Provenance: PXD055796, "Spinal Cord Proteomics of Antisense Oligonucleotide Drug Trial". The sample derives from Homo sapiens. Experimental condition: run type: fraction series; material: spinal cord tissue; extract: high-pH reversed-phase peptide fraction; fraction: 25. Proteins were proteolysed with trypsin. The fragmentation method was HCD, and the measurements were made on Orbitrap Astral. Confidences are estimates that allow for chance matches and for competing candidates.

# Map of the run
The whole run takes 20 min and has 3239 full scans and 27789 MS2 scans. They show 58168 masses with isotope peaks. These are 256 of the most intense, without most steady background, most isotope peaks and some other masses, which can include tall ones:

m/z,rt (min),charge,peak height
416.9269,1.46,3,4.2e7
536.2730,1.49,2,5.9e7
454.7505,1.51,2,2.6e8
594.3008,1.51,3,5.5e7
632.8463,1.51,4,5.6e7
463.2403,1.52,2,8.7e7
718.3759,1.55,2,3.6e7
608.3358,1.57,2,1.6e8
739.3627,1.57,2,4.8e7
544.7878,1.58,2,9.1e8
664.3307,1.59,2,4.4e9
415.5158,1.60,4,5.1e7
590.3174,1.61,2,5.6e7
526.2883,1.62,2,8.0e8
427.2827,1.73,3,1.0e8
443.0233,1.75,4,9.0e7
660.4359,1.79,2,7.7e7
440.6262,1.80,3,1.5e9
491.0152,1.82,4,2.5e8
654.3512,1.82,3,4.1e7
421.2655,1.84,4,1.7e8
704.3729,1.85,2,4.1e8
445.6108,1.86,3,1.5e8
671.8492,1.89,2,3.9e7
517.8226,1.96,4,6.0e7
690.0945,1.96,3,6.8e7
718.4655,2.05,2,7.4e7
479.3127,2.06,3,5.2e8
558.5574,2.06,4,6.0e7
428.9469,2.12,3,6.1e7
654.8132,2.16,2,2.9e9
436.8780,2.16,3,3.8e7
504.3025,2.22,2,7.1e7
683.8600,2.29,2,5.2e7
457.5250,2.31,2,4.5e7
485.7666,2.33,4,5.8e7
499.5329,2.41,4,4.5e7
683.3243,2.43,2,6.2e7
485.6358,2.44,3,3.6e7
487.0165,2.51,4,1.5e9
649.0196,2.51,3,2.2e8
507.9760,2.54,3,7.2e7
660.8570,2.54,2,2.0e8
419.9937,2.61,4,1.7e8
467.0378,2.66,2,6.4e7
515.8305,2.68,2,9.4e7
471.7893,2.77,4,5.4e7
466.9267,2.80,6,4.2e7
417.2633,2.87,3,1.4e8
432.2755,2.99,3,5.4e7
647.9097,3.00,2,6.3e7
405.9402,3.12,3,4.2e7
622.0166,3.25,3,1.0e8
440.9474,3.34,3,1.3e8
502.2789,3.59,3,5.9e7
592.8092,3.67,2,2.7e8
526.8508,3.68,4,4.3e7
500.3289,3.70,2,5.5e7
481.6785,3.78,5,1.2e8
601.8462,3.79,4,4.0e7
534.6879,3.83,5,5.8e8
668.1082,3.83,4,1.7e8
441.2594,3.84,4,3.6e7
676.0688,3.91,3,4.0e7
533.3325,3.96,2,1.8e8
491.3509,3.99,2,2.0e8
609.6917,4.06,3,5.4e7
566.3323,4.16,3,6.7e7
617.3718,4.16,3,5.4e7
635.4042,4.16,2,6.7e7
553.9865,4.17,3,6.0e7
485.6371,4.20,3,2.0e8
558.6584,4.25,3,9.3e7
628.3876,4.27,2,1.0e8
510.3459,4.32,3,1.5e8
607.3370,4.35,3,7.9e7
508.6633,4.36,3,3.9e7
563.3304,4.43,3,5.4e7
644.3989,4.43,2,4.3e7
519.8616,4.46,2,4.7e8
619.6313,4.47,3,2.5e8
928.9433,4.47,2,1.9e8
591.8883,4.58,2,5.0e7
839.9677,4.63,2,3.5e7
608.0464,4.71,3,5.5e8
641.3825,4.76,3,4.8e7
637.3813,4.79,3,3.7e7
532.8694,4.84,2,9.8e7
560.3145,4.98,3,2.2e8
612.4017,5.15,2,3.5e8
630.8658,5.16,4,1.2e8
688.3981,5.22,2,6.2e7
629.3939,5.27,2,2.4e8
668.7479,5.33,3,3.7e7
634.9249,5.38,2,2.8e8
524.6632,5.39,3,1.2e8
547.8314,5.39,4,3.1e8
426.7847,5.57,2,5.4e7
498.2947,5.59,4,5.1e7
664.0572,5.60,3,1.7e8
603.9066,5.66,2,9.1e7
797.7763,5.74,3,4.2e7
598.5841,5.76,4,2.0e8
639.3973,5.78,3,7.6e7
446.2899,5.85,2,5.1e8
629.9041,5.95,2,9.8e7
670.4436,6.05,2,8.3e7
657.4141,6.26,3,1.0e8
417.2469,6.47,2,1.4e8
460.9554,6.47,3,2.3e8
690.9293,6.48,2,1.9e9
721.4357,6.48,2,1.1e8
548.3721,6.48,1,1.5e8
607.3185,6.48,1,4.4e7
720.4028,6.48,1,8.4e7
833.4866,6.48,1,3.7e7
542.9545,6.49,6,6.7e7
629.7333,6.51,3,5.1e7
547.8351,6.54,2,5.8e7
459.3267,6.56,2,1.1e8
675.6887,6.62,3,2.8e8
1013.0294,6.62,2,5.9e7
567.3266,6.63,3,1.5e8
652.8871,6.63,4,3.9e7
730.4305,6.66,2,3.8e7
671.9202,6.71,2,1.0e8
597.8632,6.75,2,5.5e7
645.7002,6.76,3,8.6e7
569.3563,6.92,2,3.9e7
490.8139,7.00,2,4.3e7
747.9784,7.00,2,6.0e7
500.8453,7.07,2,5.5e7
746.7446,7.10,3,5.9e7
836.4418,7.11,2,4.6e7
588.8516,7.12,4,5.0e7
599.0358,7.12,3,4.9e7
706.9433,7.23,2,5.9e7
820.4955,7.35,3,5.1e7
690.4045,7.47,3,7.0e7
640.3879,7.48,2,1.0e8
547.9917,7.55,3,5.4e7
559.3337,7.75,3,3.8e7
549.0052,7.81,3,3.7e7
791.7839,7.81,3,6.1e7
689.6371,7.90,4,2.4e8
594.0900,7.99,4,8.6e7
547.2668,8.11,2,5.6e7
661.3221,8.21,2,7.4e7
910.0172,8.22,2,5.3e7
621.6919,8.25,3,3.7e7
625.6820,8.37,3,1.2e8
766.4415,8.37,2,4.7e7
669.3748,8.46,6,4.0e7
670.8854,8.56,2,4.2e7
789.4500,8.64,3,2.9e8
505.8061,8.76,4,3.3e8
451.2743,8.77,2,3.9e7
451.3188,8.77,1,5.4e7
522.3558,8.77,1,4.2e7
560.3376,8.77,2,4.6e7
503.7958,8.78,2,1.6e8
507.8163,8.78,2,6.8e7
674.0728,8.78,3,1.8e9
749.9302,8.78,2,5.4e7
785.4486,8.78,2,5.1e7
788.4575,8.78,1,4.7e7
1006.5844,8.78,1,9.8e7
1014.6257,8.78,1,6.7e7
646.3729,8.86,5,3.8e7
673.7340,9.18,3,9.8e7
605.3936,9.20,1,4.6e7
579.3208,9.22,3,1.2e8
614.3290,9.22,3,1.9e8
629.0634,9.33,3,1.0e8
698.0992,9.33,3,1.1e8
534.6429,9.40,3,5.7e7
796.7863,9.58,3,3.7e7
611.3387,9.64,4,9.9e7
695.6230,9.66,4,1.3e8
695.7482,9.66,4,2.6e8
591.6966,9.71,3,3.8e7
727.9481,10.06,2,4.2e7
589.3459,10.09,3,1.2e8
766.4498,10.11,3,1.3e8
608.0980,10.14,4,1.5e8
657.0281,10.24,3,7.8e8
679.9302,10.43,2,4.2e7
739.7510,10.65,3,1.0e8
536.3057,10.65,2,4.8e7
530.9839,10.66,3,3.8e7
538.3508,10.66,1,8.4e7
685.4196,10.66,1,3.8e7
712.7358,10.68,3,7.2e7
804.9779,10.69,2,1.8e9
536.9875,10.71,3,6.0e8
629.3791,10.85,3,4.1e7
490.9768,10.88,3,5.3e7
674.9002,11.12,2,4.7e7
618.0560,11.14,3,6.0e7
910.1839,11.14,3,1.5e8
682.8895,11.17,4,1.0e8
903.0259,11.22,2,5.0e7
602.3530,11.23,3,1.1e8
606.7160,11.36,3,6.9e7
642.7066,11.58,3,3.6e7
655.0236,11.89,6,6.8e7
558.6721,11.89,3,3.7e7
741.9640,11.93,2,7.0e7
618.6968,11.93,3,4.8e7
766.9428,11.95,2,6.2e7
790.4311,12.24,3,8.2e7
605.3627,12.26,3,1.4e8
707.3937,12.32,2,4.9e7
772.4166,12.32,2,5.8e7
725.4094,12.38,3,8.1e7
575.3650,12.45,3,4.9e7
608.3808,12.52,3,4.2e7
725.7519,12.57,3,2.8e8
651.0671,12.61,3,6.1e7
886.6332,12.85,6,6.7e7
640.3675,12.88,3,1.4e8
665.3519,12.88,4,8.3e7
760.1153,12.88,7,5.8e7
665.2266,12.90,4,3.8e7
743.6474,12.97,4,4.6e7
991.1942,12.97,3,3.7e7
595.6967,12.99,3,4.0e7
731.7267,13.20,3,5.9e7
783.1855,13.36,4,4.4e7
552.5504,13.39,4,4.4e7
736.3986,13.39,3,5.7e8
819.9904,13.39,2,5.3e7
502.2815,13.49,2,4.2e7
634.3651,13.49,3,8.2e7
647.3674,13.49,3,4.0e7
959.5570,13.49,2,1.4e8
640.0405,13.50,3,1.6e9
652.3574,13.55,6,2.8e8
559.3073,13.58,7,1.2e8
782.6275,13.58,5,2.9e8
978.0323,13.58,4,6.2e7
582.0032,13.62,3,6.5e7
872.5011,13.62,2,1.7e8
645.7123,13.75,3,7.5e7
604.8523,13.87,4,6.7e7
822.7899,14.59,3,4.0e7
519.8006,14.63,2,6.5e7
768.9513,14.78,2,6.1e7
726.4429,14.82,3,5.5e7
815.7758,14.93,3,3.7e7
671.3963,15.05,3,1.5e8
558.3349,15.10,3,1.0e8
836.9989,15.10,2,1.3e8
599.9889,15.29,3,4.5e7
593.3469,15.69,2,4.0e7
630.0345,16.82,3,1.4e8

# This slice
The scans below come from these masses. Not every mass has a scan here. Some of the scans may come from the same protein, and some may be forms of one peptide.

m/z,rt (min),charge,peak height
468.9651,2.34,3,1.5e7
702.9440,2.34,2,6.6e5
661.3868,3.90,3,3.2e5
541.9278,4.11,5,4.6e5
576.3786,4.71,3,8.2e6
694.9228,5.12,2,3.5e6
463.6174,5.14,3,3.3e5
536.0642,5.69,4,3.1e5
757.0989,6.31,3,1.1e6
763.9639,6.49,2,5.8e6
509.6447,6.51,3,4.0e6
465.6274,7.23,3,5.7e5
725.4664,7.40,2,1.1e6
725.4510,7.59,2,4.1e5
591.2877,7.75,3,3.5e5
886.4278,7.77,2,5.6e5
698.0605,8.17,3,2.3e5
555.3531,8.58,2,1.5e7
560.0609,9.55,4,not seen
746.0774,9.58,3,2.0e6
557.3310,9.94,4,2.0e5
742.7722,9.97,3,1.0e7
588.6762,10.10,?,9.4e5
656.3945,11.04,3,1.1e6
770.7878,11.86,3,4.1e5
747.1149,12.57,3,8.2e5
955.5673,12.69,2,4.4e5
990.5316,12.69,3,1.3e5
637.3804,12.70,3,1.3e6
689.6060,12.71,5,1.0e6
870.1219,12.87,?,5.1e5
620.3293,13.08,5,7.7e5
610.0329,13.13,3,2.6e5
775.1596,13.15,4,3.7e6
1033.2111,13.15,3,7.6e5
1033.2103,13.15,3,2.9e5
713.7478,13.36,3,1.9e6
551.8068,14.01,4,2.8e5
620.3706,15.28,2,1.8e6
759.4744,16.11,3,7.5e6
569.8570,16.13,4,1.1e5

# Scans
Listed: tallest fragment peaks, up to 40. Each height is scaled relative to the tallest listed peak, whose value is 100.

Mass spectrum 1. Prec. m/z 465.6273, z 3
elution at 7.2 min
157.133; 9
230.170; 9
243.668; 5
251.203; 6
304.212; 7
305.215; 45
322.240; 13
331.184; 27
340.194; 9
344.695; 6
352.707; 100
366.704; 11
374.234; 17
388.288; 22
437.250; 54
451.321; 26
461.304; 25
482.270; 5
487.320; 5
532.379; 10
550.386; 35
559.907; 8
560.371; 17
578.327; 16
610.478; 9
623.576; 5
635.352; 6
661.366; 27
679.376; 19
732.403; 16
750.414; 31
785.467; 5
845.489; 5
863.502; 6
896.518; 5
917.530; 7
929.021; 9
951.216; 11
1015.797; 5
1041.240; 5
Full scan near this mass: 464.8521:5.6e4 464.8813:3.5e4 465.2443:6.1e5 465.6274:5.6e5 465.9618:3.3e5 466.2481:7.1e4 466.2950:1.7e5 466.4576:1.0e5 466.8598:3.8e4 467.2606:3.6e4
Fragment annotation: -
Best hit: unassigned

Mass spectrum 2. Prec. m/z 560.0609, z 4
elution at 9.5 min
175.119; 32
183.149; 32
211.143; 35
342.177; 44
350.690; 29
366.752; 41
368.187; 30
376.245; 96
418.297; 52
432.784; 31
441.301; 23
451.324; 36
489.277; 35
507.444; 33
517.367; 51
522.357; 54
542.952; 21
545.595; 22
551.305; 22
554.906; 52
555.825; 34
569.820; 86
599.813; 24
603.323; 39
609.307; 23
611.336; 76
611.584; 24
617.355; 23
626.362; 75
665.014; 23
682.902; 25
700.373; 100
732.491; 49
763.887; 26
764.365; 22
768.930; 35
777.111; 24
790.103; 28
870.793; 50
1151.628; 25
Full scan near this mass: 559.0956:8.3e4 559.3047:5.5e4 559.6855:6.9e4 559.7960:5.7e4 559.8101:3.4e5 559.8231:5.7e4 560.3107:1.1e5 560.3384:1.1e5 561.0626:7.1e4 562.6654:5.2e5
Fragment annotation: y1 at 175.119, y6-17(2+) at 342.177, y6(2+) at 350.690, b4(2+) at 376.245, b1 at 418.297, b5(2+) at 432.784, y4 at 489.277, b2 at 517.367, b7(2+) at 569.820, y5 at 603.323, b8-18(2+) at 617.355, b8(2+) at 626.362, b9(2+) at 682.902, y6 at 700.373, b11(2+) at 768.930
Best hit: [+304.2071]-IVPHIC[+57.0215]NLLGDPNSQVR as its M+1 isotope
Certainty: 99%
Also possible: none found
From: CLIP-associating protein 1 (CLASP1, Q7Z460)

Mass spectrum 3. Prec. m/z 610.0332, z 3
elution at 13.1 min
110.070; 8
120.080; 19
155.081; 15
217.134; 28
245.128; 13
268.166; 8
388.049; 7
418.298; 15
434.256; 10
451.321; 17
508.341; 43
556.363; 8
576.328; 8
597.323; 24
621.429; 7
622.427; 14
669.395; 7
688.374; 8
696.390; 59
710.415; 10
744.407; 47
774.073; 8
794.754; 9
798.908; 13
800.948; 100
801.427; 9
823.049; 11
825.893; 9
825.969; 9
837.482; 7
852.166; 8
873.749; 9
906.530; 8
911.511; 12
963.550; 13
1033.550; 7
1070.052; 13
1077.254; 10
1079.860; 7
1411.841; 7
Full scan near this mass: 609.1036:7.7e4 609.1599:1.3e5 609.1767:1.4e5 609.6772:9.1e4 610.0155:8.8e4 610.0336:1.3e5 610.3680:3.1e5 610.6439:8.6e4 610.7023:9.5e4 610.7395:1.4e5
Fragment annotation: F immonium at 120.080, internal PLG at 268.166, b1 at 434.256, y1 at 451.321, y2 at 508.341, b2 at 597.323, y3 at 621.429, b3 at 696.390, b5 at 906.530, b6 at 963.550
Best hit: [+304.2071]-EYVPLGPFLGK[+304.2071]
Certainty: 99%
Also possible: none found
From: Fumarylacetoacetase (FAH, P16930)

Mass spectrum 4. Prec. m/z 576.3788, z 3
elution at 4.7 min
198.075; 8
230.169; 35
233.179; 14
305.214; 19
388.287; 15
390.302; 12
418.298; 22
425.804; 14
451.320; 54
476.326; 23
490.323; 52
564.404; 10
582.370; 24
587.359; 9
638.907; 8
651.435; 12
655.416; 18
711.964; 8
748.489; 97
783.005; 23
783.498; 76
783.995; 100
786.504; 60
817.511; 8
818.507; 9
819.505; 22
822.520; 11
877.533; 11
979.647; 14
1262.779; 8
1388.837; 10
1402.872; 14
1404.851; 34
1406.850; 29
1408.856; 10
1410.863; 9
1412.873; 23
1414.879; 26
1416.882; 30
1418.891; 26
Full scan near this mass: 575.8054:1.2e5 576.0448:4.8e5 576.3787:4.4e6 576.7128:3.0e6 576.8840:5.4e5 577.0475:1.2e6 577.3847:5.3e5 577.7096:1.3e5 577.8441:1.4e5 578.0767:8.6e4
Fragment annotation: cleaved tag at 305.214, a1 at 390.302, b1 at 418.298, b2(2+) at 425.804, y1 at 451.320, b3(2+) at 490.323, y2 at 564.404, b5(2+) at 582.370, b6(2+) at 638.907, y3 at 651.435, y6(2+) at 655.416, y4 at 748.489, y5 at 877.533, b3 at 979.647
Best hit: [+304.2071]-LK[+304.2071]EPSLK[+304.2071]
Certainty: 50%
Also possible: [+304.2071]-LK[+304.2071]EPSIK[+304.2071], probability 50%
I/L variants: identical fragment masses.
From: a variant or close relative of Dynamin-1 (DNM1, Q05193)

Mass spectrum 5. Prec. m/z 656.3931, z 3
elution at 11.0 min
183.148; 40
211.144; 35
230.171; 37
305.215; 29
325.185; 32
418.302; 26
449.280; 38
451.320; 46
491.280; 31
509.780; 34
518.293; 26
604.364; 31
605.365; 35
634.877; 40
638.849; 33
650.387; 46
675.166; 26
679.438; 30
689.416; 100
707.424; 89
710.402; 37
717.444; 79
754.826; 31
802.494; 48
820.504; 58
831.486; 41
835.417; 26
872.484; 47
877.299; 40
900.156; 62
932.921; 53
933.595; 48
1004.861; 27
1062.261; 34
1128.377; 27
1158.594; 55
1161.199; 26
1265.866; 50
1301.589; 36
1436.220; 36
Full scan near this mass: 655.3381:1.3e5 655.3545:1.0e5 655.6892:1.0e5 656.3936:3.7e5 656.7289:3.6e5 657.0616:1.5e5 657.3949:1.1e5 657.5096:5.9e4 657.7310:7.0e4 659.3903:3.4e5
Fragment annotation: cleaved tag at 305.215, internal PIN at 325.185, b1 at 418.302, y1 at 451.320, prec-18(3+) at 650.387, b4-18 at 689.416, b4 at 707.424, y4 at 710.402, b5-18 at 802.494, b5 at 820.504, b6 at 933.595
Best hit: [+304.2071]-ITTSLLPINN[+0.9840]GSK[+304.2071]
Certainty: 95%
Also possible: none found
From: Sorting nexin-1 (SNX1, Q13596)

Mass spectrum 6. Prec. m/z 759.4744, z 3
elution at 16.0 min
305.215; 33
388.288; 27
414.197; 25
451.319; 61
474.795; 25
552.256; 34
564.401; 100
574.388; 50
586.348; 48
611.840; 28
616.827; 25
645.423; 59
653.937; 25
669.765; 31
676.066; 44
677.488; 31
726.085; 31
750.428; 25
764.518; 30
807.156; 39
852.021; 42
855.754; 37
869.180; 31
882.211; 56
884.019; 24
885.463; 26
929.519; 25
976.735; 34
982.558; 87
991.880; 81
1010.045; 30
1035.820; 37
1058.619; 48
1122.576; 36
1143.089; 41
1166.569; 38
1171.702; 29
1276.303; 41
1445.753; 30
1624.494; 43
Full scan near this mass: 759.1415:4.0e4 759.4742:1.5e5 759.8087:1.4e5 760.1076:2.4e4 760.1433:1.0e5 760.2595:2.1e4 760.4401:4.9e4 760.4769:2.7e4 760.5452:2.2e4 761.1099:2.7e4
Fragment annotation: cleaved tag at 305.215, internal IGDQ at 414.197, y1 at 451.319, y2 at 564.401, b3 at 574.388, b4 at 645.423, y3 at 677.488, y4 at 764.518, y13(2+) at 852.021, b8 at 1058.619, b9 at 1171.702
Best hit: [+304.2071]-IGVAIGDQILDLSIIK[+304.2071]
Certainty: 99%
Also possible: none found
From: Fumarylacetoacetase (FAH, P16930)

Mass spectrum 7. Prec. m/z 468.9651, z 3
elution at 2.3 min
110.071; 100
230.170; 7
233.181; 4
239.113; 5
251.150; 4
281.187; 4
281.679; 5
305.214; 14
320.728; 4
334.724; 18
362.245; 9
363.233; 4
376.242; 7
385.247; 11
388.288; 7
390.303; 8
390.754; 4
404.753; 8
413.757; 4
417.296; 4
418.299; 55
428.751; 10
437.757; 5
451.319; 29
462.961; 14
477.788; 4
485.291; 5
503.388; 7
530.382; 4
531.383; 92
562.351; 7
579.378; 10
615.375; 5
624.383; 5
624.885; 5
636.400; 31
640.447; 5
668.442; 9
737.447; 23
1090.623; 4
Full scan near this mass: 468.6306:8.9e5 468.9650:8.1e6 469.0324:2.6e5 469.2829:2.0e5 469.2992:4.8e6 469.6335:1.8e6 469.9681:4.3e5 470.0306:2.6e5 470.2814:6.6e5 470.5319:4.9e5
Fragment annotation: H immonium at 110.071, internal HT at 239.113, internal LH at 251.150, y2-17(2+) at 281.679, cleaved tag at 305.214, b3(2+) at 334.724, b4-18(2+) at 376.242, b4(2+) at 385.247, a1 at 390.303, b5-18(2+) at 404.753, b5(2+) at 413.757, b1 at 418.299, y5-18(2+) at 428.751, y5(2+) at 437.757, y1 at 451.319, prec-18(3+) at 462.961, b6(2+) at 477.788, y6-18(2+) at 485.291, a2 at 503.388, b2 at 531.383, y2-17 at 562.351, y2 at 579.378, y3 at 636.400, a3 at 640.447, b3 at 668.442, y4 at 737.447
Best hit: [+304.2071]-LLHTGQK[+304.2071]
Certainty: 85%
Also possible: [+304.2071]-LIHTGQK[+304.2071], probability 5%; [+304.2071]-IIHTGQK[+304.2071], probability 5%
I/L variants: identical fragment masses.
From: Aldo-keto reductase family 1 member A1 (AKR1A1, P14550) (or a close relative)

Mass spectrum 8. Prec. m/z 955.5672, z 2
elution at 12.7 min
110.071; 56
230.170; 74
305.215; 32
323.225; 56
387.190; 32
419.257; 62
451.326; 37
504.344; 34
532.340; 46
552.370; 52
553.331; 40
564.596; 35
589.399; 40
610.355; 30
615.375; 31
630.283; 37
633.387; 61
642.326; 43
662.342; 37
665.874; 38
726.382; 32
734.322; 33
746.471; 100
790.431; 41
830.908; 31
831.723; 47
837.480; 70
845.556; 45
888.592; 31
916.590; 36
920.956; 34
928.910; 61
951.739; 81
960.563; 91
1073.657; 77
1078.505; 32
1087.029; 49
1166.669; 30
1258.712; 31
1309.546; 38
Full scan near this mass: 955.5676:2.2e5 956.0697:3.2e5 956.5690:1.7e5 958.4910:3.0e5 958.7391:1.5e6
Fragment annotation: cleaved tag at 305.215, b1 at 419.257, y1 at 451.326, a2 at 504.344, b2 at 532.340, y2 at 552.370, b3-18 at 615.375, b3 at 633.387, b4 at 746.471, y5 at 837.480, b6 at 960.563, b7 at 1073.657
Best hit: [+304.2071]-NLTLVDLPGMTK[+304.2071]
Certainty: 99%
Also possible: none found
From: Dynamin-1 (DNM1, Q05193) (or a close relative)

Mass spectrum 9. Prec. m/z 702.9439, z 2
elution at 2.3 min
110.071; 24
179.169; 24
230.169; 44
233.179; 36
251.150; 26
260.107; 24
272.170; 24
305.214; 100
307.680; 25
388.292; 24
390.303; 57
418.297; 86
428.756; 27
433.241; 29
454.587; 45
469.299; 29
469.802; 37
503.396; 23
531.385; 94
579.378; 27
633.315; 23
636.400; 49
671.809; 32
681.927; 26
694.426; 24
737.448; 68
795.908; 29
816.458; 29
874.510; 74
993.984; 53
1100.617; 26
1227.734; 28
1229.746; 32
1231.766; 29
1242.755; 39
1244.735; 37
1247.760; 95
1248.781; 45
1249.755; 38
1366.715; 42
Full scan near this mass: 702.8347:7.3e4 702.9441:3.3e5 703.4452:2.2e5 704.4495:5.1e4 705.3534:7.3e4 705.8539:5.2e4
Same neutral mass as scan 7, in a different charge state and at about the same time. Recurring here: that scan's b1, b2, y2, y3 and y4.
Fragment annotation: H immonium at 110.071, cleaved tag at 305.214, a1 at 390.303, b1 at 418.297, y5-18(2+) at 428.756, b2 at 531.385, y2 at 579.378, y3 at 636.400, prec-17(2+) at 694.426, y4 at 737.448, y5 at 874.510
Best hit: [+304.2071]-LLHTGQK[+304.2071]
Certainty: 80%
Also possible: [+304.2071]-LIHTGQK[+304.2071], probability 5%; [+304.2071]-IIHTGQK[+304.2071], probability 5%
I/L variants: identical fragment masses.
From: Aldo-keto reductase family 1 member A1 (AKR1A1, P14550) (or a close relative)

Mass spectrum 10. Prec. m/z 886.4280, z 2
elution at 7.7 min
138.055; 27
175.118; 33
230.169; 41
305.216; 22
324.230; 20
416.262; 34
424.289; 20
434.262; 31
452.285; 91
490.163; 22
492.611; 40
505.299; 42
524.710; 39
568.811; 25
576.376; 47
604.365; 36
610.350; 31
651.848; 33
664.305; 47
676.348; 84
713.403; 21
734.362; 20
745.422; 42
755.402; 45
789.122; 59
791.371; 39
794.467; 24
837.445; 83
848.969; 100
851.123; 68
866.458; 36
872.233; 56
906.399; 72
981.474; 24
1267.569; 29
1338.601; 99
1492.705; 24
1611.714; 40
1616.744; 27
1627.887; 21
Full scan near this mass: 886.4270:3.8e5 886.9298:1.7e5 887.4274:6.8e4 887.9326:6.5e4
Fragment annotation: y1 at 175.118, cleaved tag at 305.216, y3 at 416.262, b1 at 434.262, b2 at 505.299, a3 at 576.376, b3 at 604.365, y5 at 676.348, y6 at 791.371, b5 at 866.458, y7 at 906.399, b6 at 981.474, y10 at 1267.569, y11 at 1338.601
Best hit: [+304.2071]-EAVFDDDMEQLR
Certainty: 99%
Also possible: none found
From: CLIP-associating protein 1 (CLASP1, Q7Z460)

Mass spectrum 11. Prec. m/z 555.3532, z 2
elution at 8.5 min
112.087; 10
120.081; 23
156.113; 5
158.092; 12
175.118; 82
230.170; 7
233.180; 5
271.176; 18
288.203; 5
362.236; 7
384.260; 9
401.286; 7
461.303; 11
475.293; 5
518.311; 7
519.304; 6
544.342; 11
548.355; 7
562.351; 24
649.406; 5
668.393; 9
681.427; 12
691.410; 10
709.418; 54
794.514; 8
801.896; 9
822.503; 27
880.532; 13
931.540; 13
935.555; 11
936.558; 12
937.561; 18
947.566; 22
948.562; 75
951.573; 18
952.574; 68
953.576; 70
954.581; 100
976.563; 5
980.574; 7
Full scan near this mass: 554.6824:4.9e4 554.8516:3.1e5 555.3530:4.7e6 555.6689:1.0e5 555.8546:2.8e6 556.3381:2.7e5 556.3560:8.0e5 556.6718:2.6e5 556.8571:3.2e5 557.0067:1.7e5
Fragment annotation: R-17 immonium at 112.087, F immonium at 120.081, y1-17 at 158.092, y1 at 175.118, y2-17 at 271.176, y2 at 288.203, b1 at 362.236, y3-17 at 384.260, y3 at 401.286, b2 at 461.303, internal TFLL at 475.293, b3-18 at 544.342, y4 at 548.355, b3 at 562.351, y5 at 649.406, a4 at 681.427, b4-18 at 691.410, b4 at 709.418, a5 at 794.514, b5 at 822.503
Best hit: [+304.2071]-GVTFLLR
Certainty: 99%
Also possible: none found
From: Alpha-1B-glycoprotein (A1BG, P04217)

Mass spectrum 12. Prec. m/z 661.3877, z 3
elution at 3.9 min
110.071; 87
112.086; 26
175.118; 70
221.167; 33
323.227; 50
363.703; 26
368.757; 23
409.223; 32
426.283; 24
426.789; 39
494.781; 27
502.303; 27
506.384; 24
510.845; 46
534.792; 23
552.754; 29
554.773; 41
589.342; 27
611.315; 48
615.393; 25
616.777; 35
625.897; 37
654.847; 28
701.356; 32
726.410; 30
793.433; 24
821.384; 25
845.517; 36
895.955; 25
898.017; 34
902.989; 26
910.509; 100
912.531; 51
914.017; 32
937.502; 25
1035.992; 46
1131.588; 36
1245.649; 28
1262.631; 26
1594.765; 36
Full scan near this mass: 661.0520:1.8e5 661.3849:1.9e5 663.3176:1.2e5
Fragment annotation: R-17 immonium at 112.086, y1 at 175.118, b2(2+) at 426.283, b6-18(2+) at 615.393, y7 at 821.384
Best hit: [+304.2071]-K[+304.2071]NPVISQTGSWR as its M+1 isotope
Certainty: 55%
Also possible: none found
From: Neuron navigator 2 (NAV2, Q8IVL1), if the peptide is right

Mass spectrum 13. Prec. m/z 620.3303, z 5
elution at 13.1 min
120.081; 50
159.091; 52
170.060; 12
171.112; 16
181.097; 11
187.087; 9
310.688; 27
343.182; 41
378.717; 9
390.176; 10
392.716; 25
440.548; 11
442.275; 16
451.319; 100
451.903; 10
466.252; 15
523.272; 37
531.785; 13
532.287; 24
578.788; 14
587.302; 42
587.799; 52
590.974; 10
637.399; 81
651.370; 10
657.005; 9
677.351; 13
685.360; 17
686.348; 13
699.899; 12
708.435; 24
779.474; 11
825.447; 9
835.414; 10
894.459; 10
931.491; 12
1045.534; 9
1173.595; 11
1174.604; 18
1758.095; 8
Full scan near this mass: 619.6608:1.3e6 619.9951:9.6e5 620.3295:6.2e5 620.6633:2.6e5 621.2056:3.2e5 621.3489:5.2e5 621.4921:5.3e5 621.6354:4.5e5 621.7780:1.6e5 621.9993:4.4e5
Fragment annotation: F immonium at 120.081, W immonium at 159.091, internal GL at 171.112, y2-17(2+) at 310.688, b3(2+) at 343.182, internal FNQ at 390.176, b4(2+) at 392.716, b1 at 442.275, y1 at 451.319, b5(2+) at 466.252, b6(2+) at 523.272, b7-17(2+) at 578.788, b7(2+) at 587.302, b7(2+) M+1 at 587.799, y2 at 637.399, b9-18(2+) at 677.351, b3 at 685.360, b9(2+) at 686.348, y3 at 708.435, y4 at 779.474, b5 at 931.491, b6 at 1045.534, b7 at 1173.595
Best hit: [+304.2071]-HQDVFNQPTLNSFMGLGQAAWK[+304.2071]
Certainty: 99%
Also possible: none found
From: Fumarylacetoacetase (FAH, P16930)

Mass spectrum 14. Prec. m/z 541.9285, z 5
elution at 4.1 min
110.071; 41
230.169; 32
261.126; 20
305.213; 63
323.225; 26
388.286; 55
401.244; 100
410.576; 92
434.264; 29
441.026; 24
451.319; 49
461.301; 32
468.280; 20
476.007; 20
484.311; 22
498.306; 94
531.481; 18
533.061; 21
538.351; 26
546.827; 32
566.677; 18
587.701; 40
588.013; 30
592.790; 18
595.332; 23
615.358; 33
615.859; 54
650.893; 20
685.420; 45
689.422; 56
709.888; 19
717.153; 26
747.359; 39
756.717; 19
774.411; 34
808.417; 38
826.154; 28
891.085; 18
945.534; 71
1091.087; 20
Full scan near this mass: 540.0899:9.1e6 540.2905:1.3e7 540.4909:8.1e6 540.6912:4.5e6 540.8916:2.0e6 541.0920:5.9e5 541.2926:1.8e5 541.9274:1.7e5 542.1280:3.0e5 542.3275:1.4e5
Fragment annotation: H immonium at 110.071, cleaved tag at 305.213, b5(3+) at 410.576, y1 at 451.319, b3(2+) at 498.306, y2 at 538.351, b4(2+) at 546.827, b7(3+) at 587.701, b5(2+) at 615.358, y3 at 685.420, y6(2+) at 689.422, y5 at 945.534
Best hit: [+304.2071]-EEK[+304.2071]PHVK[+304.2071]PYFSK[+304.2071]
Certainty: 99%
Also possible: none found
From: Myosin light chain kinase, smooth muscle (MYLK, Q15746)

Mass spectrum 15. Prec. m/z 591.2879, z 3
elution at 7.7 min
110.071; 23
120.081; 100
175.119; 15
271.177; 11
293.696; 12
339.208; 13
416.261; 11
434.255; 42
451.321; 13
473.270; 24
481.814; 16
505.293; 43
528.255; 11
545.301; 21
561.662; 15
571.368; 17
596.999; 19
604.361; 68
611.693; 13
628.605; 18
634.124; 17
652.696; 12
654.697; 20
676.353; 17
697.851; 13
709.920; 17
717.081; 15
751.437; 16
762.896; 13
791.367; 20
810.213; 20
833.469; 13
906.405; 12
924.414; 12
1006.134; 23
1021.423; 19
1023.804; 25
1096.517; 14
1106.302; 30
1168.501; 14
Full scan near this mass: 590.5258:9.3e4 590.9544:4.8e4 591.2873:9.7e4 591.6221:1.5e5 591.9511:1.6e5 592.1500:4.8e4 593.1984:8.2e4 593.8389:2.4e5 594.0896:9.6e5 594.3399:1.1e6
Same neutral mass as scan 10, in a different charge state and at about the same time. The peaks in common include scan 10's b1, b2, b3, y1, y3, y5, y6 and y7.
Fragment annotation: F immonium at 120.081, y1 at 175.119, y2-17 at 271.177, y3 at 416.261, b1 at 434.255, b2 at 505.293, y4 at 545.301, b3 at 604.361, y5 at 676.353, b4 at 751.437, y6 at 791.367, y7 at 906.405, y8 at 1021.423, b7 at 1096.517, y9 at 1168.501
Best hit: [+304.2071]-EAVFDDDMEQLR
Certainty: 99%
Also possible: none found
From: CLIP-associating protein 1 (CLASP1, Q7Z460)

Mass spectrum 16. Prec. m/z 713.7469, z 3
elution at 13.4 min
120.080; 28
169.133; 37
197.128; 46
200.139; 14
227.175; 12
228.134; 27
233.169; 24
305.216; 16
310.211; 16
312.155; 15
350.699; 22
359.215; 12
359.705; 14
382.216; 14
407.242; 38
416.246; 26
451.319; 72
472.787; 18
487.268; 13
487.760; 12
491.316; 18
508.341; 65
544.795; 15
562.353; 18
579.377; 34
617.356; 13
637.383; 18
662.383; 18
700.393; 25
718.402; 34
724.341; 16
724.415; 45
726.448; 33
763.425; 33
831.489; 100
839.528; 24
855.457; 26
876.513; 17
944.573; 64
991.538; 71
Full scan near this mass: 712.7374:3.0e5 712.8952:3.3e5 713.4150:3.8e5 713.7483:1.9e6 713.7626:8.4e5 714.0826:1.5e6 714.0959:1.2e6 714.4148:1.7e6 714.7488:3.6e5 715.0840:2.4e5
Fragment annotation: internal IN-28 at 200.139, internal LI at 227.175, internal IN at 228.134, cleaved tag at 305.216, y1 at 451.319, y2-17 at 491.316, y2 at 508.341, b4 at 617.356, y3 at 637.383, b5-18 at 700.393, b5 at 718.402, y4 at 724.415, b6 at 831.489, y5 at 855.457, b7 at 944.573
Best hit: [+304.2071]-PGTGTLIINIMSEGK[+304.2071]
Certainty: 99%
Also possible: none found
From: Neuronal cell adhesion molecule (NRCAM, Q92823)

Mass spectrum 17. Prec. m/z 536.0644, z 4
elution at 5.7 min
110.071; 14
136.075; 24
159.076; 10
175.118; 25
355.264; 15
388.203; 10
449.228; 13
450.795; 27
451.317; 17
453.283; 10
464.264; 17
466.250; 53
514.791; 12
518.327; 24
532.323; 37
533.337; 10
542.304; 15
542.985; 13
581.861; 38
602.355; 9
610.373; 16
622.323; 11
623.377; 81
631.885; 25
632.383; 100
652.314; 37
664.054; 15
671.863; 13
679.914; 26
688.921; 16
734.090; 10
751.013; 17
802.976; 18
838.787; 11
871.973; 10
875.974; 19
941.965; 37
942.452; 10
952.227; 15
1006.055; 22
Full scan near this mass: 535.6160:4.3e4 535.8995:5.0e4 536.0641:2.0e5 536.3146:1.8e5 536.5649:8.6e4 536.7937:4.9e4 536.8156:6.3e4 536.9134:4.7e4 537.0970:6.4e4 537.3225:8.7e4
Fragment annotation: H immonium at 110.071, Y immonium at 136.075, y1 at 175.118, y4-17 at 449.228, b2(2+) at 450.795, y4 at 466.250, b3(2+) at 532.323, b4(2+) at 581.861, b5-18(2+) at 623.377, b5(2+) at 632.383, y6 at 652.314, b6-18(2+) at 679.914, b6(2+) at 688.921, b8(2+) at 802.976
Best hit: [+304.2071]-K[+304.2071]YYVTIIDAPGHR
Certainty: 99%
Also possible: none found
From: Elongation factor 1-alpha 1 (EEF1A1, P68104) (or a close relative)

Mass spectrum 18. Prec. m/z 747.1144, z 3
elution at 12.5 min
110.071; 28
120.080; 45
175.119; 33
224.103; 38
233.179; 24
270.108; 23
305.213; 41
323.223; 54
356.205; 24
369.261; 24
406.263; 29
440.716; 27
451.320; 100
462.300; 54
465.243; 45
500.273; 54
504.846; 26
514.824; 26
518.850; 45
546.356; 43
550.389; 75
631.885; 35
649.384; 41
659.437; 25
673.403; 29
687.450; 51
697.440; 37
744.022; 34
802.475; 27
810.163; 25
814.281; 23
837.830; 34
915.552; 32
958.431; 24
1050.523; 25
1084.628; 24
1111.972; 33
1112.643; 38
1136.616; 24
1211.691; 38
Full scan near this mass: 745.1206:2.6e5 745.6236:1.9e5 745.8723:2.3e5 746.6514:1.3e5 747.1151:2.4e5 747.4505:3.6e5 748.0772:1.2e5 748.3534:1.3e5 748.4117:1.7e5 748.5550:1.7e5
Fragment annotation: H immonium at 110.071, cleaved tag at 305.213, b1 at 406.263, y1 at 451.320, internal LDHV at 465.243, y6(2+) at 514.824, y2 at 550.389, b4 at 649.384, y3 at 687.450, y4 at 802.475, y5 at 915.552, b10 at 1211.691
Best hit: [+304.2071]-TVSGVN[-17.0265]GPLVILDHVK[+304.2071]
Certainty: 70%
Also possible: none found
From: V-type proton ATPase subunit B, brain isoform (ATP6V1B2, P21281), if the peptide is right

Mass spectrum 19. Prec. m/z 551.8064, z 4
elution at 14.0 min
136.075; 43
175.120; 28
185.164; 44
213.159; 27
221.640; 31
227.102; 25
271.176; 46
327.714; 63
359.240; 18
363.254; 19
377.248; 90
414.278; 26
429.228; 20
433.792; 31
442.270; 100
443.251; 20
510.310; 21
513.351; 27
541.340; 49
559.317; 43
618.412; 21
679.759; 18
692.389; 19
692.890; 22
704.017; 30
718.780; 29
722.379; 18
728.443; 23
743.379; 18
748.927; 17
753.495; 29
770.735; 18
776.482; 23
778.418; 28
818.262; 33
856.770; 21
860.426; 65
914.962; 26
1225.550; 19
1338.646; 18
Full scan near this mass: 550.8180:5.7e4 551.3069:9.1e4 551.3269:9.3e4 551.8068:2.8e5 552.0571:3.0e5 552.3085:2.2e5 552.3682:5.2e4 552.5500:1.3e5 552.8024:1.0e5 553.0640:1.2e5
Fragment annotation: Y immonium at 136.075, y1 at 175.120, internal VL-28 at 185.164, internal VL at 213.159, b1(2+) at 221.640, b2(2+) at 271.176, b3(2+) at 327.714, y3 at 359.240, b4(2+) at 377.248, a1 at 414.278, b5(2+) at 433.792, b1 at 442.270, internal ILTD at 443.251, a2 at 513.351, b2 at 541.340, y5 at 559.317, y6 at 722.379, b4 at 753.495, y8-18 at 860.426, y11 at 1225.550, y12 at 1338.646
Best hit: [+304.2071]-HVLVILTDMSS[-18.0106]YAEALR
Certainty: 25%
Also possible: [+304.2071]-HVLVILTDMS[-18.0106]SYAEALR, probability 25%; [+304.2071]-HVLVILT[-18.0106]DMSSYAEALR, probability 25%; [+304.2071]-HVLVILTD[-18.0106]MSSYAEALR, probability 15%
The site of the modification is ambiguous.
From: V-type proton ATPase subunit B, brain isoform (ATP6V1B2, P21281) (or a close relative)

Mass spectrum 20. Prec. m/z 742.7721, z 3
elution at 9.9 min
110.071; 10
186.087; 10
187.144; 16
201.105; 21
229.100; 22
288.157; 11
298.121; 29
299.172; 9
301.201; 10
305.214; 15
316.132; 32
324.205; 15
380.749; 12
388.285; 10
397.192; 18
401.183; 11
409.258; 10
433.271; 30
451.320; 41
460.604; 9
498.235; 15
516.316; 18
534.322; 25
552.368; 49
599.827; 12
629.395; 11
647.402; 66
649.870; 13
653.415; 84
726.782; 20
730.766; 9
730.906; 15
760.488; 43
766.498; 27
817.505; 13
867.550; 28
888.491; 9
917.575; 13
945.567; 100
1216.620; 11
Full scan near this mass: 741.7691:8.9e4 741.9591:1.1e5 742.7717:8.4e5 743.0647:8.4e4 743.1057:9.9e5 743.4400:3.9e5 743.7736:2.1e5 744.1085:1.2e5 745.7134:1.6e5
Fragment annotation: internal GQ at 186.087, internal PM-28 at 201.105, internal PM at 229.100, internal SVT at 288.157, internal PMS-18 at 298.121, internal IGQ at 299.172, cleaved tag at 305.214, internal PMS at 316.132, b1 at 433.271, y1 at 451.320, b2-18 at 516.316, b2 at 534.322, y2 at 552.368, b3-18 at 629.395, b3 at 647.402, y3 at 653.415, b4 at 760.488, y4 at 766.498, b5 at 817.505, y5 at 867.550, a6 at 917.575, b6 at 945.567
Best hit: [+304.2071]-QTIIGQPMSVTITTK[+304.2071]
Certainty: 99%
Also possible: none found
From: Tripartite motif-containing protein 2 (TRIM2, Q9C040)

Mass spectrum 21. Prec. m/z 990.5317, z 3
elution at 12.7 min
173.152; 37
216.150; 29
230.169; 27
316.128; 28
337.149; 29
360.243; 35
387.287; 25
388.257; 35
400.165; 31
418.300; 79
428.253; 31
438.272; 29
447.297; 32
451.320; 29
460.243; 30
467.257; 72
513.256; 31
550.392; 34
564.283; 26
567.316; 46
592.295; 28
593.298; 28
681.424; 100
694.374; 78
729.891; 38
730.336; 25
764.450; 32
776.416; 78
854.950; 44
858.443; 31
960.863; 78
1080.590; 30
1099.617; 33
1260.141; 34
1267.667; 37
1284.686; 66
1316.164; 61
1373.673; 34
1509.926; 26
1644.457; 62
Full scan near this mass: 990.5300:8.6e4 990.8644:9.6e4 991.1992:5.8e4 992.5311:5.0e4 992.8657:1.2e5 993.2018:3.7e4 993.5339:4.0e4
Fragment annotation: internal VLTN at 428.253, y1 at 451.320, y5(2+) at 467.257, y3 at 681.424, y9(2+) at 694.374, y10(2+) at 729.891, y6 at 1080.590, b21(2+) at 1260.141, b9-17 at 1267.667, b9 at 1284.686
Best hit: [+304.2071]-TNYSSVLTNVGAALHGFHDVMK[+304.2071]
Certainty: 90%
Also possible: none found
From: Protein phosphatase 1 regulatory subunit 21 (PPP1R21, Q6ZMI0)

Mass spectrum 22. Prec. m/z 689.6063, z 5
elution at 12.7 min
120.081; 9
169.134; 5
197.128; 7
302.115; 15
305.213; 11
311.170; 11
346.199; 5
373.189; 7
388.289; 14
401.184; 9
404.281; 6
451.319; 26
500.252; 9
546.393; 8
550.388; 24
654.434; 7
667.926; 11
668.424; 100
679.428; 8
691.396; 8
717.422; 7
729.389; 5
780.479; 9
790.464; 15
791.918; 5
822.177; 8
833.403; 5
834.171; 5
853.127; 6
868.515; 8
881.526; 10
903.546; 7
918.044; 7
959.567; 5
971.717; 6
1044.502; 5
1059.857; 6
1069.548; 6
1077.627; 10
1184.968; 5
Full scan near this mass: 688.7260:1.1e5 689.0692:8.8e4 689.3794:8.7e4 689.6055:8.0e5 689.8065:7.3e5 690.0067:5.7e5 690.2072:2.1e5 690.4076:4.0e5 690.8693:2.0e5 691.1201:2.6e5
Fragment annotation: F immonium at 120.081, internal PV-28 at 169.134, internal PV at 197.128, internal PGM[+15.9949] at 302.115, cleaved tag at 305.213, internal PVN at 311.170, internal PGM[+15.9949]V at 401.184, b1 at 404.281, y1 at 451.319, internal PGM[+15.9949]VV at 500.252, internal LK[+304.2071] at 546.393, y2 at 550.388, b7(2+) at 668.424, y3 at 679.428, b4 at 691.396, y4 at 780.479, b5 at 790.464, b11(2+) at 868.515, y5 at 881.526, b6 at 903.546, b12(2+) at 918.044, b13-18(2+) at 959.567, b15(2+) at 1077.627
Best hit: [+304.2071]-VETGVLK[+304.2071]PGM[+15.9949]VVTFAPVNVTTEVK[+304.2071]
Certainty: 98%
Also possible: none found
From: Elongation factor 1-alpha 1 (EEF1A1, P68104) (or a close relative)

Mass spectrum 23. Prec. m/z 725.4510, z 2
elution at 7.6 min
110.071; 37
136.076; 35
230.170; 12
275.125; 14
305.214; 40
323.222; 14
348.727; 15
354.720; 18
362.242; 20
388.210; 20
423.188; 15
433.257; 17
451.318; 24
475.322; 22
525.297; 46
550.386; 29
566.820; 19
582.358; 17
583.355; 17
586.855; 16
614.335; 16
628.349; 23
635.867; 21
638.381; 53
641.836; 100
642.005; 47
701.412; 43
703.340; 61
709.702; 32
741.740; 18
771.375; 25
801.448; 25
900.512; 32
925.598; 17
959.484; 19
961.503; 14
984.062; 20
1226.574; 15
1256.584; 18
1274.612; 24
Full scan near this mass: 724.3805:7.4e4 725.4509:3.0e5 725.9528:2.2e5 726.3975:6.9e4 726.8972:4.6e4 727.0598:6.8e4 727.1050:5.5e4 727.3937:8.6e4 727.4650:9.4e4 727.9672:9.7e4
Fragment annotation: Y immonium at 136.076, cleaved tag at 305.214, y1 at 451.318, b2 at 525.297, y2 at 550.386, b3 at 638.381, b4 at 801.448, b5 at 900.512, y5 at 925.598
Best hit: [+304.2071]-GYIYVVK[+304.2071]
Certainty: 99%
Also possible: none found
From: Phosphatidylinositol 4-phosphate 3-kinase C2 domain-containing subunit beta (PIK3C2B, O00750)

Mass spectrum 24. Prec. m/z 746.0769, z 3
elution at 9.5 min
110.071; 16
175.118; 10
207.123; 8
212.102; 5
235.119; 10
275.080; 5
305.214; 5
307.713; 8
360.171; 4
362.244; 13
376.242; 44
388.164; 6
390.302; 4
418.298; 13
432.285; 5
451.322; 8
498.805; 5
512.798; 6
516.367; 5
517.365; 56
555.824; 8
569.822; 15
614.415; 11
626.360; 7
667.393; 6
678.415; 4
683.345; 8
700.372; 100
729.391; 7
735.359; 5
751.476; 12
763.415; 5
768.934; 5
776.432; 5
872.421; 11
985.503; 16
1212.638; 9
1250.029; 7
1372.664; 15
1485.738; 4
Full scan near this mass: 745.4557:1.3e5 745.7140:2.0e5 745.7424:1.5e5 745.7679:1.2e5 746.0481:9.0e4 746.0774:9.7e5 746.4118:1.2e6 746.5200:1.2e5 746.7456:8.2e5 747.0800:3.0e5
Fragment annotation: H immonium at 110.071, y1 at 175.118, internal PH-28 at 207.123, internal PN at 212.102, internal PH at 235.119, internal C[+57.0215]N at 275.080, cleaved tag at 305.214, b4(2+) at 376.242, internal IC[+57.0215]N at 388.164, a1 at 390.302, b1 at 418.298, b6(2+) at 512.798, b2 at 517.365, b7(2+) at 569.822, b3 at 614.415, b8(2+) at 626.360, y6-17 at 683.345, y6 at 700.372, internal PHIC[+57.0215]NL at 735.359, b4 at 751.476, b11(2+) at 768.934, y8 at 872.421, y9 at 985.503, y11 at 1212.638, y12 at 1372.664, y13 at 1485.738
Best hit: [+304.2071]-IVPHIC[+57.0215]NLLGDPNSQVR
Certainty: 99%
Also possible: none found
From: CLIP-associating protein 1 (CLASP1, Q7Z460)

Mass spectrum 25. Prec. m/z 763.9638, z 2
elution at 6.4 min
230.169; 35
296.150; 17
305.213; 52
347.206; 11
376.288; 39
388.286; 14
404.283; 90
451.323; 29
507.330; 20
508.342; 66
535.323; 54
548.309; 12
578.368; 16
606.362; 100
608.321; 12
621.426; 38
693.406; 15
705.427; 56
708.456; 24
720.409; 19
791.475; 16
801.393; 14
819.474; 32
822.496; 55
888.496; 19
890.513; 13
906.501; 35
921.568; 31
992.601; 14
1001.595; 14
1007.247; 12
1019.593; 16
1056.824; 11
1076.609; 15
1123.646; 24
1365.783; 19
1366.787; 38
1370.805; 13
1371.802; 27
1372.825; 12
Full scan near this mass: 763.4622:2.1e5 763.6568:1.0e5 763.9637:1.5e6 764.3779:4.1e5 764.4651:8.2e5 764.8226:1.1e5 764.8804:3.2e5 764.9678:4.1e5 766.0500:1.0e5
Fragment annotation: cleaved tag at 305.213, a1 at 376.288, b1 at 404.283, y1 at 451.323, a2 at 507.330, y2 at 508.342, b2 at 535.323, a3 at 578.368, b3 at 606.362, y3 at 621.426, b4 at 705.427, y4 at 708.456, a5 at 791.475, b5 at 819.474, y5 at 822.496, b6-18 at 888.496, b6 at 906.501, y6 at 921.568, y7 at 992.601, b7 at 1019.593, b8 at 1076.609, y8 at 1123.646
Best hit: [+304.2071]-VMAVNSIGK[+304.2071]
Certainty: 99%
Also possible: none found
From: Neuronal cell adhesion molecule (NRCAM, Q92823)

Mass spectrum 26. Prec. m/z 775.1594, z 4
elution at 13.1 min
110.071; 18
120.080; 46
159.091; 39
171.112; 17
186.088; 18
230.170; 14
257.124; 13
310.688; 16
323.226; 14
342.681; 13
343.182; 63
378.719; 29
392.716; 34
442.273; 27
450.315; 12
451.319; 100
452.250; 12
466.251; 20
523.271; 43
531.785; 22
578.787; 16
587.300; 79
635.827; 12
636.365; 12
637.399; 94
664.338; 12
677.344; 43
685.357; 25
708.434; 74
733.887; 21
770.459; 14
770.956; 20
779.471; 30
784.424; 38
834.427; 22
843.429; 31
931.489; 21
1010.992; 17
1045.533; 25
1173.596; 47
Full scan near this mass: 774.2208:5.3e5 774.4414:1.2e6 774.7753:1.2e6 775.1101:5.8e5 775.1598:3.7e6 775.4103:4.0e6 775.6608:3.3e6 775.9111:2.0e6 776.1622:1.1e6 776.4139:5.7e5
The same neutral mass as scan 13, at another charge and at about the same time. Shared peaks include that scan's b6, b6(2+), b7, b7(2+), y1, y2, y3 and y4.
Fragment annotation: H immonium at 110.071, F immonium at 120.080, W immonium at 159.091, internal GL at 171.112, internal GQ at 186.088, internal GQA at 257.124, y2-17(2+) at 310.688, b3(2+) at 343.182, b4(2+) at 392.716, b1 at 442.273, y1 at 451.319, b5(2+) at 466.251, b6(2+) at 523.271, b7-17(2+) at 578.787, b7(2+) at 587.300, b8(2+) at 635.827, y2 at 637.399, b9-18(2+) at 677.344, b3 at 685.357, y3 at 708.434, b10-18(2+) at 733.887, y4 at 779.471, b4 at 784.424, b12-18(2+) at 834.427, b12(2+) at 843.429, b5 at 931.489, b15(2+) at 1010.992, b6 at 1045.533, b7 at 1173.596
Best hit: [+304.2071]-HQDVFNQPTLNSFMGLGQAAWK[+304.2071]
Certainty: 99%
Also possible: none found
From: Fumarylacetoacetase (FAH, P16930)

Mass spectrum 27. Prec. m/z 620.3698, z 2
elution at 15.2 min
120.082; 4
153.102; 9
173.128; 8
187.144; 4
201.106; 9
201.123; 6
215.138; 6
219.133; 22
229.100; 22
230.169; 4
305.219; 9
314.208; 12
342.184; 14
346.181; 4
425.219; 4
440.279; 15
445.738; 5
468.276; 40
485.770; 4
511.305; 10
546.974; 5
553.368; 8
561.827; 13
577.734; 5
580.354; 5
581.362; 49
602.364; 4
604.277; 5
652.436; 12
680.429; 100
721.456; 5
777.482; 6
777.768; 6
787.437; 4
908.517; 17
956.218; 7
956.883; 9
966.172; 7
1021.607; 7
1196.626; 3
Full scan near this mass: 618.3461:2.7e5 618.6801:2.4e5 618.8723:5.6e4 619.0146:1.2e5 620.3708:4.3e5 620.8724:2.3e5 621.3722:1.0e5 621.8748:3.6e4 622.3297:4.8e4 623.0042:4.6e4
Fragment annotation: internal LT-28 at 187.144, internal PM-28 at 201.106, y2-18 at 201.123, internal LT at 215.138, y2 at 219.133, internal PM at 229.100, y3-18 at 314.208, internal PML at 342.184, internal MLT at 346.181, a1 at 440.279, b1 at 468.276, a2 at 553.368, b2 at 581.362, a3 at 652.436, b3 at 680.429, b4 at 777.482, b5 at 908.517, b6 at 1021.607
Best hit: [+304.2071]-YIVPMLTV
Certainty: 99%
Also possible: none found
From: Aldo-keto reductase family 1 member A1 (AKR1A1, P14550)

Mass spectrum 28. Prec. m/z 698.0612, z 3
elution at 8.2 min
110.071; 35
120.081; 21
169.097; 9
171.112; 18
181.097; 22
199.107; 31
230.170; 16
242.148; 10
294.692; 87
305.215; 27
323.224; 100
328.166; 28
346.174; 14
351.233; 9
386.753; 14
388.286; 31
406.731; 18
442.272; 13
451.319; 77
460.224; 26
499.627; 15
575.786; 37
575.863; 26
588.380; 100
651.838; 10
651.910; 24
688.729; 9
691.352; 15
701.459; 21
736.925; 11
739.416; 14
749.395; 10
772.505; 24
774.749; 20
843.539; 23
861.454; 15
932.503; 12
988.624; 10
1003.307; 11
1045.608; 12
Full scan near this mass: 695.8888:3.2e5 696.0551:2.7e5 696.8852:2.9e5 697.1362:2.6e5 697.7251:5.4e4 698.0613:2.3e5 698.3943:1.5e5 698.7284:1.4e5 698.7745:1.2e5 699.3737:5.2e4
Fragment annotation: H immonium at 110.071, F immonium at 120.081, internal VA at 171.112, internal VAA at 242.148, y2(2+) at 294.692, cleaved tag at 305.215, y3(2+) at 351.233, y4(2+) at 386.753, y1 at 451.319, y2 at 588.380, y3 at 701.459, y4 at 772.505, y5 at 843.539
Best hit: [+304.2071]-PTFNPSSDVAALHK[+304.2071]
Certainty: 75%
Also possible: none found
From: Annexin A1 (ANXA1, P04083), if the peptide is right

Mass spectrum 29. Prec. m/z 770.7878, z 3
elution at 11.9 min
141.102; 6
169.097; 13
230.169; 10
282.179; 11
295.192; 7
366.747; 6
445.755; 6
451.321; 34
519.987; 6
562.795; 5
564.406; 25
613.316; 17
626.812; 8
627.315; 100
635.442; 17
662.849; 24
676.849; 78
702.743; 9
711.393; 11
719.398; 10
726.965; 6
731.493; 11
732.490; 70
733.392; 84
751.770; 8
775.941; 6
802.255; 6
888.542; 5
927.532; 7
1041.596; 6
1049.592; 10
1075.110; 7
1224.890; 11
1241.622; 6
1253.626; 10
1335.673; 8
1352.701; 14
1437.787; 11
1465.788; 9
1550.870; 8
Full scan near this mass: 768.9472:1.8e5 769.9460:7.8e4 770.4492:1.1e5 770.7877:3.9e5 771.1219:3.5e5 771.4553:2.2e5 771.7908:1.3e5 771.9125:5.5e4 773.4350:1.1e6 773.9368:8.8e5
Fragment annotation: internal PA-28 at 141.102, internal PA at 169.097, internal IPA at 282.179, y4(2+) at 366.747, b5-17(2+) at 445.755, y1 at 451.321, b7(2+) at 562.795, y2 at 564.406, b8(2+) at 627.315, y3 at 635.442, b9(2+) at 676.849, y4 at 732.490, b10(2+) at 733.392, b8 at 1253.626, b9-17 at 1335.673, b9 at 1352.701, a10 at 1437.787, b10 at 1465.788
Best hit: [+304.2071]-RFGLEGC[+57.0215]EVLIPALK[+304.2071]
Certainty: 99%
Also possible: none found
From: 2-oxoglutarate dehydrogenase complex component E1 (OGDH, Q02218)

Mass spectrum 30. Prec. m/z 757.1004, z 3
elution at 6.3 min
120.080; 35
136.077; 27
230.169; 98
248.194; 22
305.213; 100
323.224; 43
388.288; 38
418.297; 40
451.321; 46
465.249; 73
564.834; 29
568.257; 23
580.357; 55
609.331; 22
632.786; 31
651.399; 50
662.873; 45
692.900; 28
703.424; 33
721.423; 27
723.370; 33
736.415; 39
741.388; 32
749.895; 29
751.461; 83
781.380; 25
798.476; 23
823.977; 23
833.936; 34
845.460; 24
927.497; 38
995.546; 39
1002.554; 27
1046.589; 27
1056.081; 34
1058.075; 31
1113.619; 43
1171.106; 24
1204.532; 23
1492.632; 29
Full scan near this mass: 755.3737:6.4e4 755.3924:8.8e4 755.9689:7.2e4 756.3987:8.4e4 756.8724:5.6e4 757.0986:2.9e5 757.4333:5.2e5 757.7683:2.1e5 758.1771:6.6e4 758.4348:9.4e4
Fragment annotation: F immonium at 120.080, cleaved tag at 305.213, y1 at 451.321, b1 at 465.249, y2 at 580.357, a3 at 609.331, y3 at 651.399, b7(2+) at 662.873, b8(2+) at 736.415, y4 at 798.476, b10(2+) at 845.460, y7 at 1113.619
Best hit: [+304.2071]-C[+57.0215]ATSK[+304.2071]PAFFAEK[+304.2071]
Certainty: 99%
Also possible: none found
From: Annexin A1 (ANXA1, P04083)

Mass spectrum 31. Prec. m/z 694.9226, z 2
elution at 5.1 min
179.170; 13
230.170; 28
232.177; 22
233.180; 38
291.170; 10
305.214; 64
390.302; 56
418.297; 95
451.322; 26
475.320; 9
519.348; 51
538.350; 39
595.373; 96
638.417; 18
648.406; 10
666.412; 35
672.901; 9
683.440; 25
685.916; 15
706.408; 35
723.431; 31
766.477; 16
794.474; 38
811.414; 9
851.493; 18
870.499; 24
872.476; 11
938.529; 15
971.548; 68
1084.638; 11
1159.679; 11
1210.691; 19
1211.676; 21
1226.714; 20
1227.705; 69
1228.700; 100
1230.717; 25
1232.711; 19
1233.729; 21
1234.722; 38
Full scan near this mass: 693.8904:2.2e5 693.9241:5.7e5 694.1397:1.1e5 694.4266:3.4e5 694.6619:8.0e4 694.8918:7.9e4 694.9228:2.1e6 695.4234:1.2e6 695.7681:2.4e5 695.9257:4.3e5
Fragment annotation: cleaved tag at 305.214, a1 at 390.302, b1 at 418.297, y1 at 451.322, b2 at 519.348, y2 at 538.350, y3 at 595.373, a3 at 638.417, b3-18 at 648.406, b3 at 666.412, prec-18(2+) at 685.916, y4-17 at 706.408, y4 at 723.431, a4 at 766.477, b4 at 794.474, b5 at 851.493, y5 at 870.499, b6 at 938.529, y6 at 971.548
Best hit: [+304.2071]-LTFQGSK[+304.2071]
Certainty: 99%
Also possible: none found
From: Neuronal cell adhesion molecule (NRCAM, Q92823)

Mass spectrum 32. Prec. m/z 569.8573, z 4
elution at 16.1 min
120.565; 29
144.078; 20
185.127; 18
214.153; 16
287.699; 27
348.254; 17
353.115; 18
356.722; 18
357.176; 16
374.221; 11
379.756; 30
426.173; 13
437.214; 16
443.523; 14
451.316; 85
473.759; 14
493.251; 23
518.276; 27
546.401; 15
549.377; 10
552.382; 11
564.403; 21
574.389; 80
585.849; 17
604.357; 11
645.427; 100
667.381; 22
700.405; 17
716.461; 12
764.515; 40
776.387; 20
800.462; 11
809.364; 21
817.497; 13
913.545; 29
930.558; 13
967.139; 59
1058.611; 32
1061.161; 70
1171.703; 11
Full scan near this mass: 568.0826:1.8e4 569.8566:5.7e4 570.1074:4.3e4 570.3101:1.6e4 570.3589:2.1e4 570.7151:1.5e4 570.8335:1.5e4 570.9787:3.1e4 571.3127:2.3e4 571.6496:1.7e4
Same neutral mass as scan 6, in a different charge state and at about the same time. Shared peaks include that scan's b3, b4, b8, b9, y1, y2 and y4.
Fragment annotation: internal DQI at 357.176, y1 at 451.316, a3 at 546.401, y2 at 564.403, b3 at 574.389, b4 at 645.427, y4 at 764.515, b7 at 930.558, b8 at 1058.611, b9 at 1171.703
Best hit: [+304.2071]-IGVAIGDQILDLSIIK[+304.2071]
Certainty: 99%
Also possible: none found
From: Fumarylacetoacetase (FAH, P16930)

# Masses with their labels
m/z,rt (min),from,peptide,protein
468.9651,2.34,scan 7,[+304.2071]-LLHTGQK[+304.2071],AKR1A1 (or a close relative)
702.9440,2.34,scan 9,[+304.2071]-LLHTGQK[+304.2071] (I or L uncertain),AKR1A1 (or a close relative)
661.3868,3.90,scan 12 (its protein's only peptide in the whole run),[+304.2071]-K[+304.2071]NPVISQTGSWR as its M+1 isotope (uncertain),"NAV2, if the peptide is right (rests on one peptide)"
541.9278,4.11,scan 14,[+304.2071]-EEK[+304.2071]PHVK[+304.2071]PYFSK[+304.2071],MYLK
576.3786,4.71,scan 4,[+304.2071]-LK[+304.2071]EPSLK[+304.2071] (I or L uncertain),a variant or close relative of DNM1
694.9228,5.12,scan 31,[+304.2071]-LTFQGSK[+304.2071],NRCAM
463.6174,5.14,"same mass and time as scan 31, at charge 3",[+304.2071]-LTFQGSK[+304.2071],NRCAM
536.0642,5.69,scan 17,[+304.2071]-K[+304.2071]YYVTIIDAPGHR,EEF1A1 (or a close relative)
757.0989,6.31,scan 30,[+304.2071]-C[+57.0215]ATSK[+304.2071]PAFFAEK[+304.2071],ANXA1
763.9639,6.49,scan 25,[+304.2071]-VMAVNSIGK[+304.2071],NRCAM
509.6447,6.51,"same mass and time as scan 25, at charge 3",[+304.2071]-VMAVNSIGK[+304.2071],NRCAM
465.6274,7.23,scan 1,unlabelled,-
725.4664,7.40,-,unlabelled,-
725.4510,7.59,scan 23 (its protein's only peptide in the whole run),[+304.2071]-GYIYVVK[+304.2071],PIK3C2B (rests on one peptide)
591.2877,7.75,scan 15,[+304.2071]-EAVFDDDMEQLR,CLASP1
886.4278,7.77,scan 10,[+304.2071]-EAVFDDDMEQLR,CLASP1
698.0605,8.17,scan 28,[+304.2071]-PTFNPSSDVAALHK[+304.2071] (uncertain),"ANXA1, if the peptide is right"
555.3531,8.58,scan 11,[+304.2071]-GVTFLLR,A1BG
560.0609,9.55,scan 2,[+304.2071]-IVPHIC[+57.0215]NLLGDPNSQVR as its M+1 isotope,CLASP1
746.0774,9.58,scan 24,[+304.2071]-IVPHIC[+57.0215]NLLGDPNSQVR,CLASP1
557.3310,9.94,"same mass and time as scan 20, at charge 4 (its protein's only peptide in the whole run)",[+304.2071]-QTIIGQPMSVTITTK[+304.2071],TRIM2 (rests on one peptide)
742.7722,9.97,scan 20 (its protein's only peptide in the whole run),[+304.2071]-QTIIGQPMSVTITTK[+304.2071],TRIM2 (rests on one peptide)
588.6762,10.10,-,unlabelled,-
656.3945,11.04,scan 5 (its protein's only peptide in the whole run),[+304.2071]-ITTSLLPINN[+0.9840]GSK[+304.2071],SNX1 (rests on one peptide)
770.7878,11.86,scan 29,[+304.2071]-RFGLEGC[+57.0215]EVLIPALK[+304.2071],OGDH
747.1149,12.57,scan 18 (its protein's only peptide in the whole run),[+304.2071]-TVSGVN[-17.0265]GPLVILDHVK[+304.2071] (uncertain),"ATP6V1B2, if the peptide is right (rests on one peptide)"
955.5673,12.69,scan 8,[+304.2071]-NLTLVDLPGMTK[+304.2071],DNM1 (or a close relative)
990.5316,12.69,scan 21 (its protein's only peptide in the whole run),[+304.2071]-TNYSSVLTNVGAALHGFHDVMK[+304.2071],PPP1R21 (rests on one peptide)
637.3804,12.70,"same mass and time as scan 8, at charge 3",[+304.2071]-NLTLVDLPGMTK[+304.2071],DNM1 (or a close relative)
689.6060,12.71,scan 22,[+304.2071]-VETGVLK[+304.2071]PGM[+15.9949]VVTFAPVNVTTEVK[+304.2071],EEF1A1 (or a close relative)
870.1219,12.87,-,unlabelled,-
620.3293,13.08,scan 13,[+304.2071]-HQDVFNQPTLNSFMGLGQAAWK[+304.2071],FAH
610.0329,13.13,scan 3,[+304.2071]-EYVPLGPFLGK[+304.2071],FAH
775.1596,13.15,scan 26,[+304.2071]-HQDVFNQPTLNSFMGLGQAAWK[+304.2071],FAH
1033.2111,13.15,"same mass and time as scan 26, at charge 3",[+304.2071]-HQDVFNQPTLNSFMGLGQAAWK[+304.2071],FAH
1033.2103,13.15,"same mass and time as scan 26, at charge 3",[+304.2071]-HQDVFNQPTLNSFMGLGQAAWK[+304.2071],FAH
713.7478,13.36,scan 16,[+304.2071]-PGTGTLIINIMSEGK[+304.2071],NRCAM
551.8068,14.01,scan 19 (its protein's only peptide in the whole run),[+304.2071]-HVLVILTDMSS[-18.0106]YAEALR (site uncertain),ATP6V1B2 (or a close relative) (rests on one peptide)
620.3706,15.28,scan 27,[+304.2071]-YIVPMLTV,AKR1A1
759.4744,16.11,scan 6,[+304.2071]-IGVAIGDQILDLSIIK[+304.2071],FAH
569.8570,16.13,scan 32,[+304.2071]-IGVAIGDQILDLSIIK[+304.2071],FAH

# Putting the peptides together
- Scans 2, 10, 15 and 24: 2 peptides of CLIP-associating protein 1 (CLASP1, Q7Z460). These scans cover residues 168-184 and 1283-1294 of its 1538 residues.
- Scans 3, 6, 13, 26 and 32: 3 peptides of Fumarylacetoacetase (FAH, P16930). These scans cover residues 32-47, 58-79 and 243-253 of its 419 residues.
- Scans 4 and 8: 2 peptides of Dynamin-1 (DNM1, Q05193) or of its close relatives.
- Scans 7, 9 and 27: 2 peptides of Aldo-keto reductase family 1 member A1 (AKR1A1, P14550). These scans cover residues 7-13 and 298-305 of its 325 residues. 1 of the peptides could also come from a close relative.
- Scans 16, 25 and 31: 3 peptides of Neuronal cell adhesion molecule (NRCAM, Q92823). These scans cover residues 99-113, 721-729 and 904-910 of its 1304 residues.
- Scans 17 and 22: 2 peptides of Elongation factor 1-alpha 1 (EEF1A1, P68104). These scans cover residues 84-96 and 267-290 of its 462 residues. Each could also come from a close relative.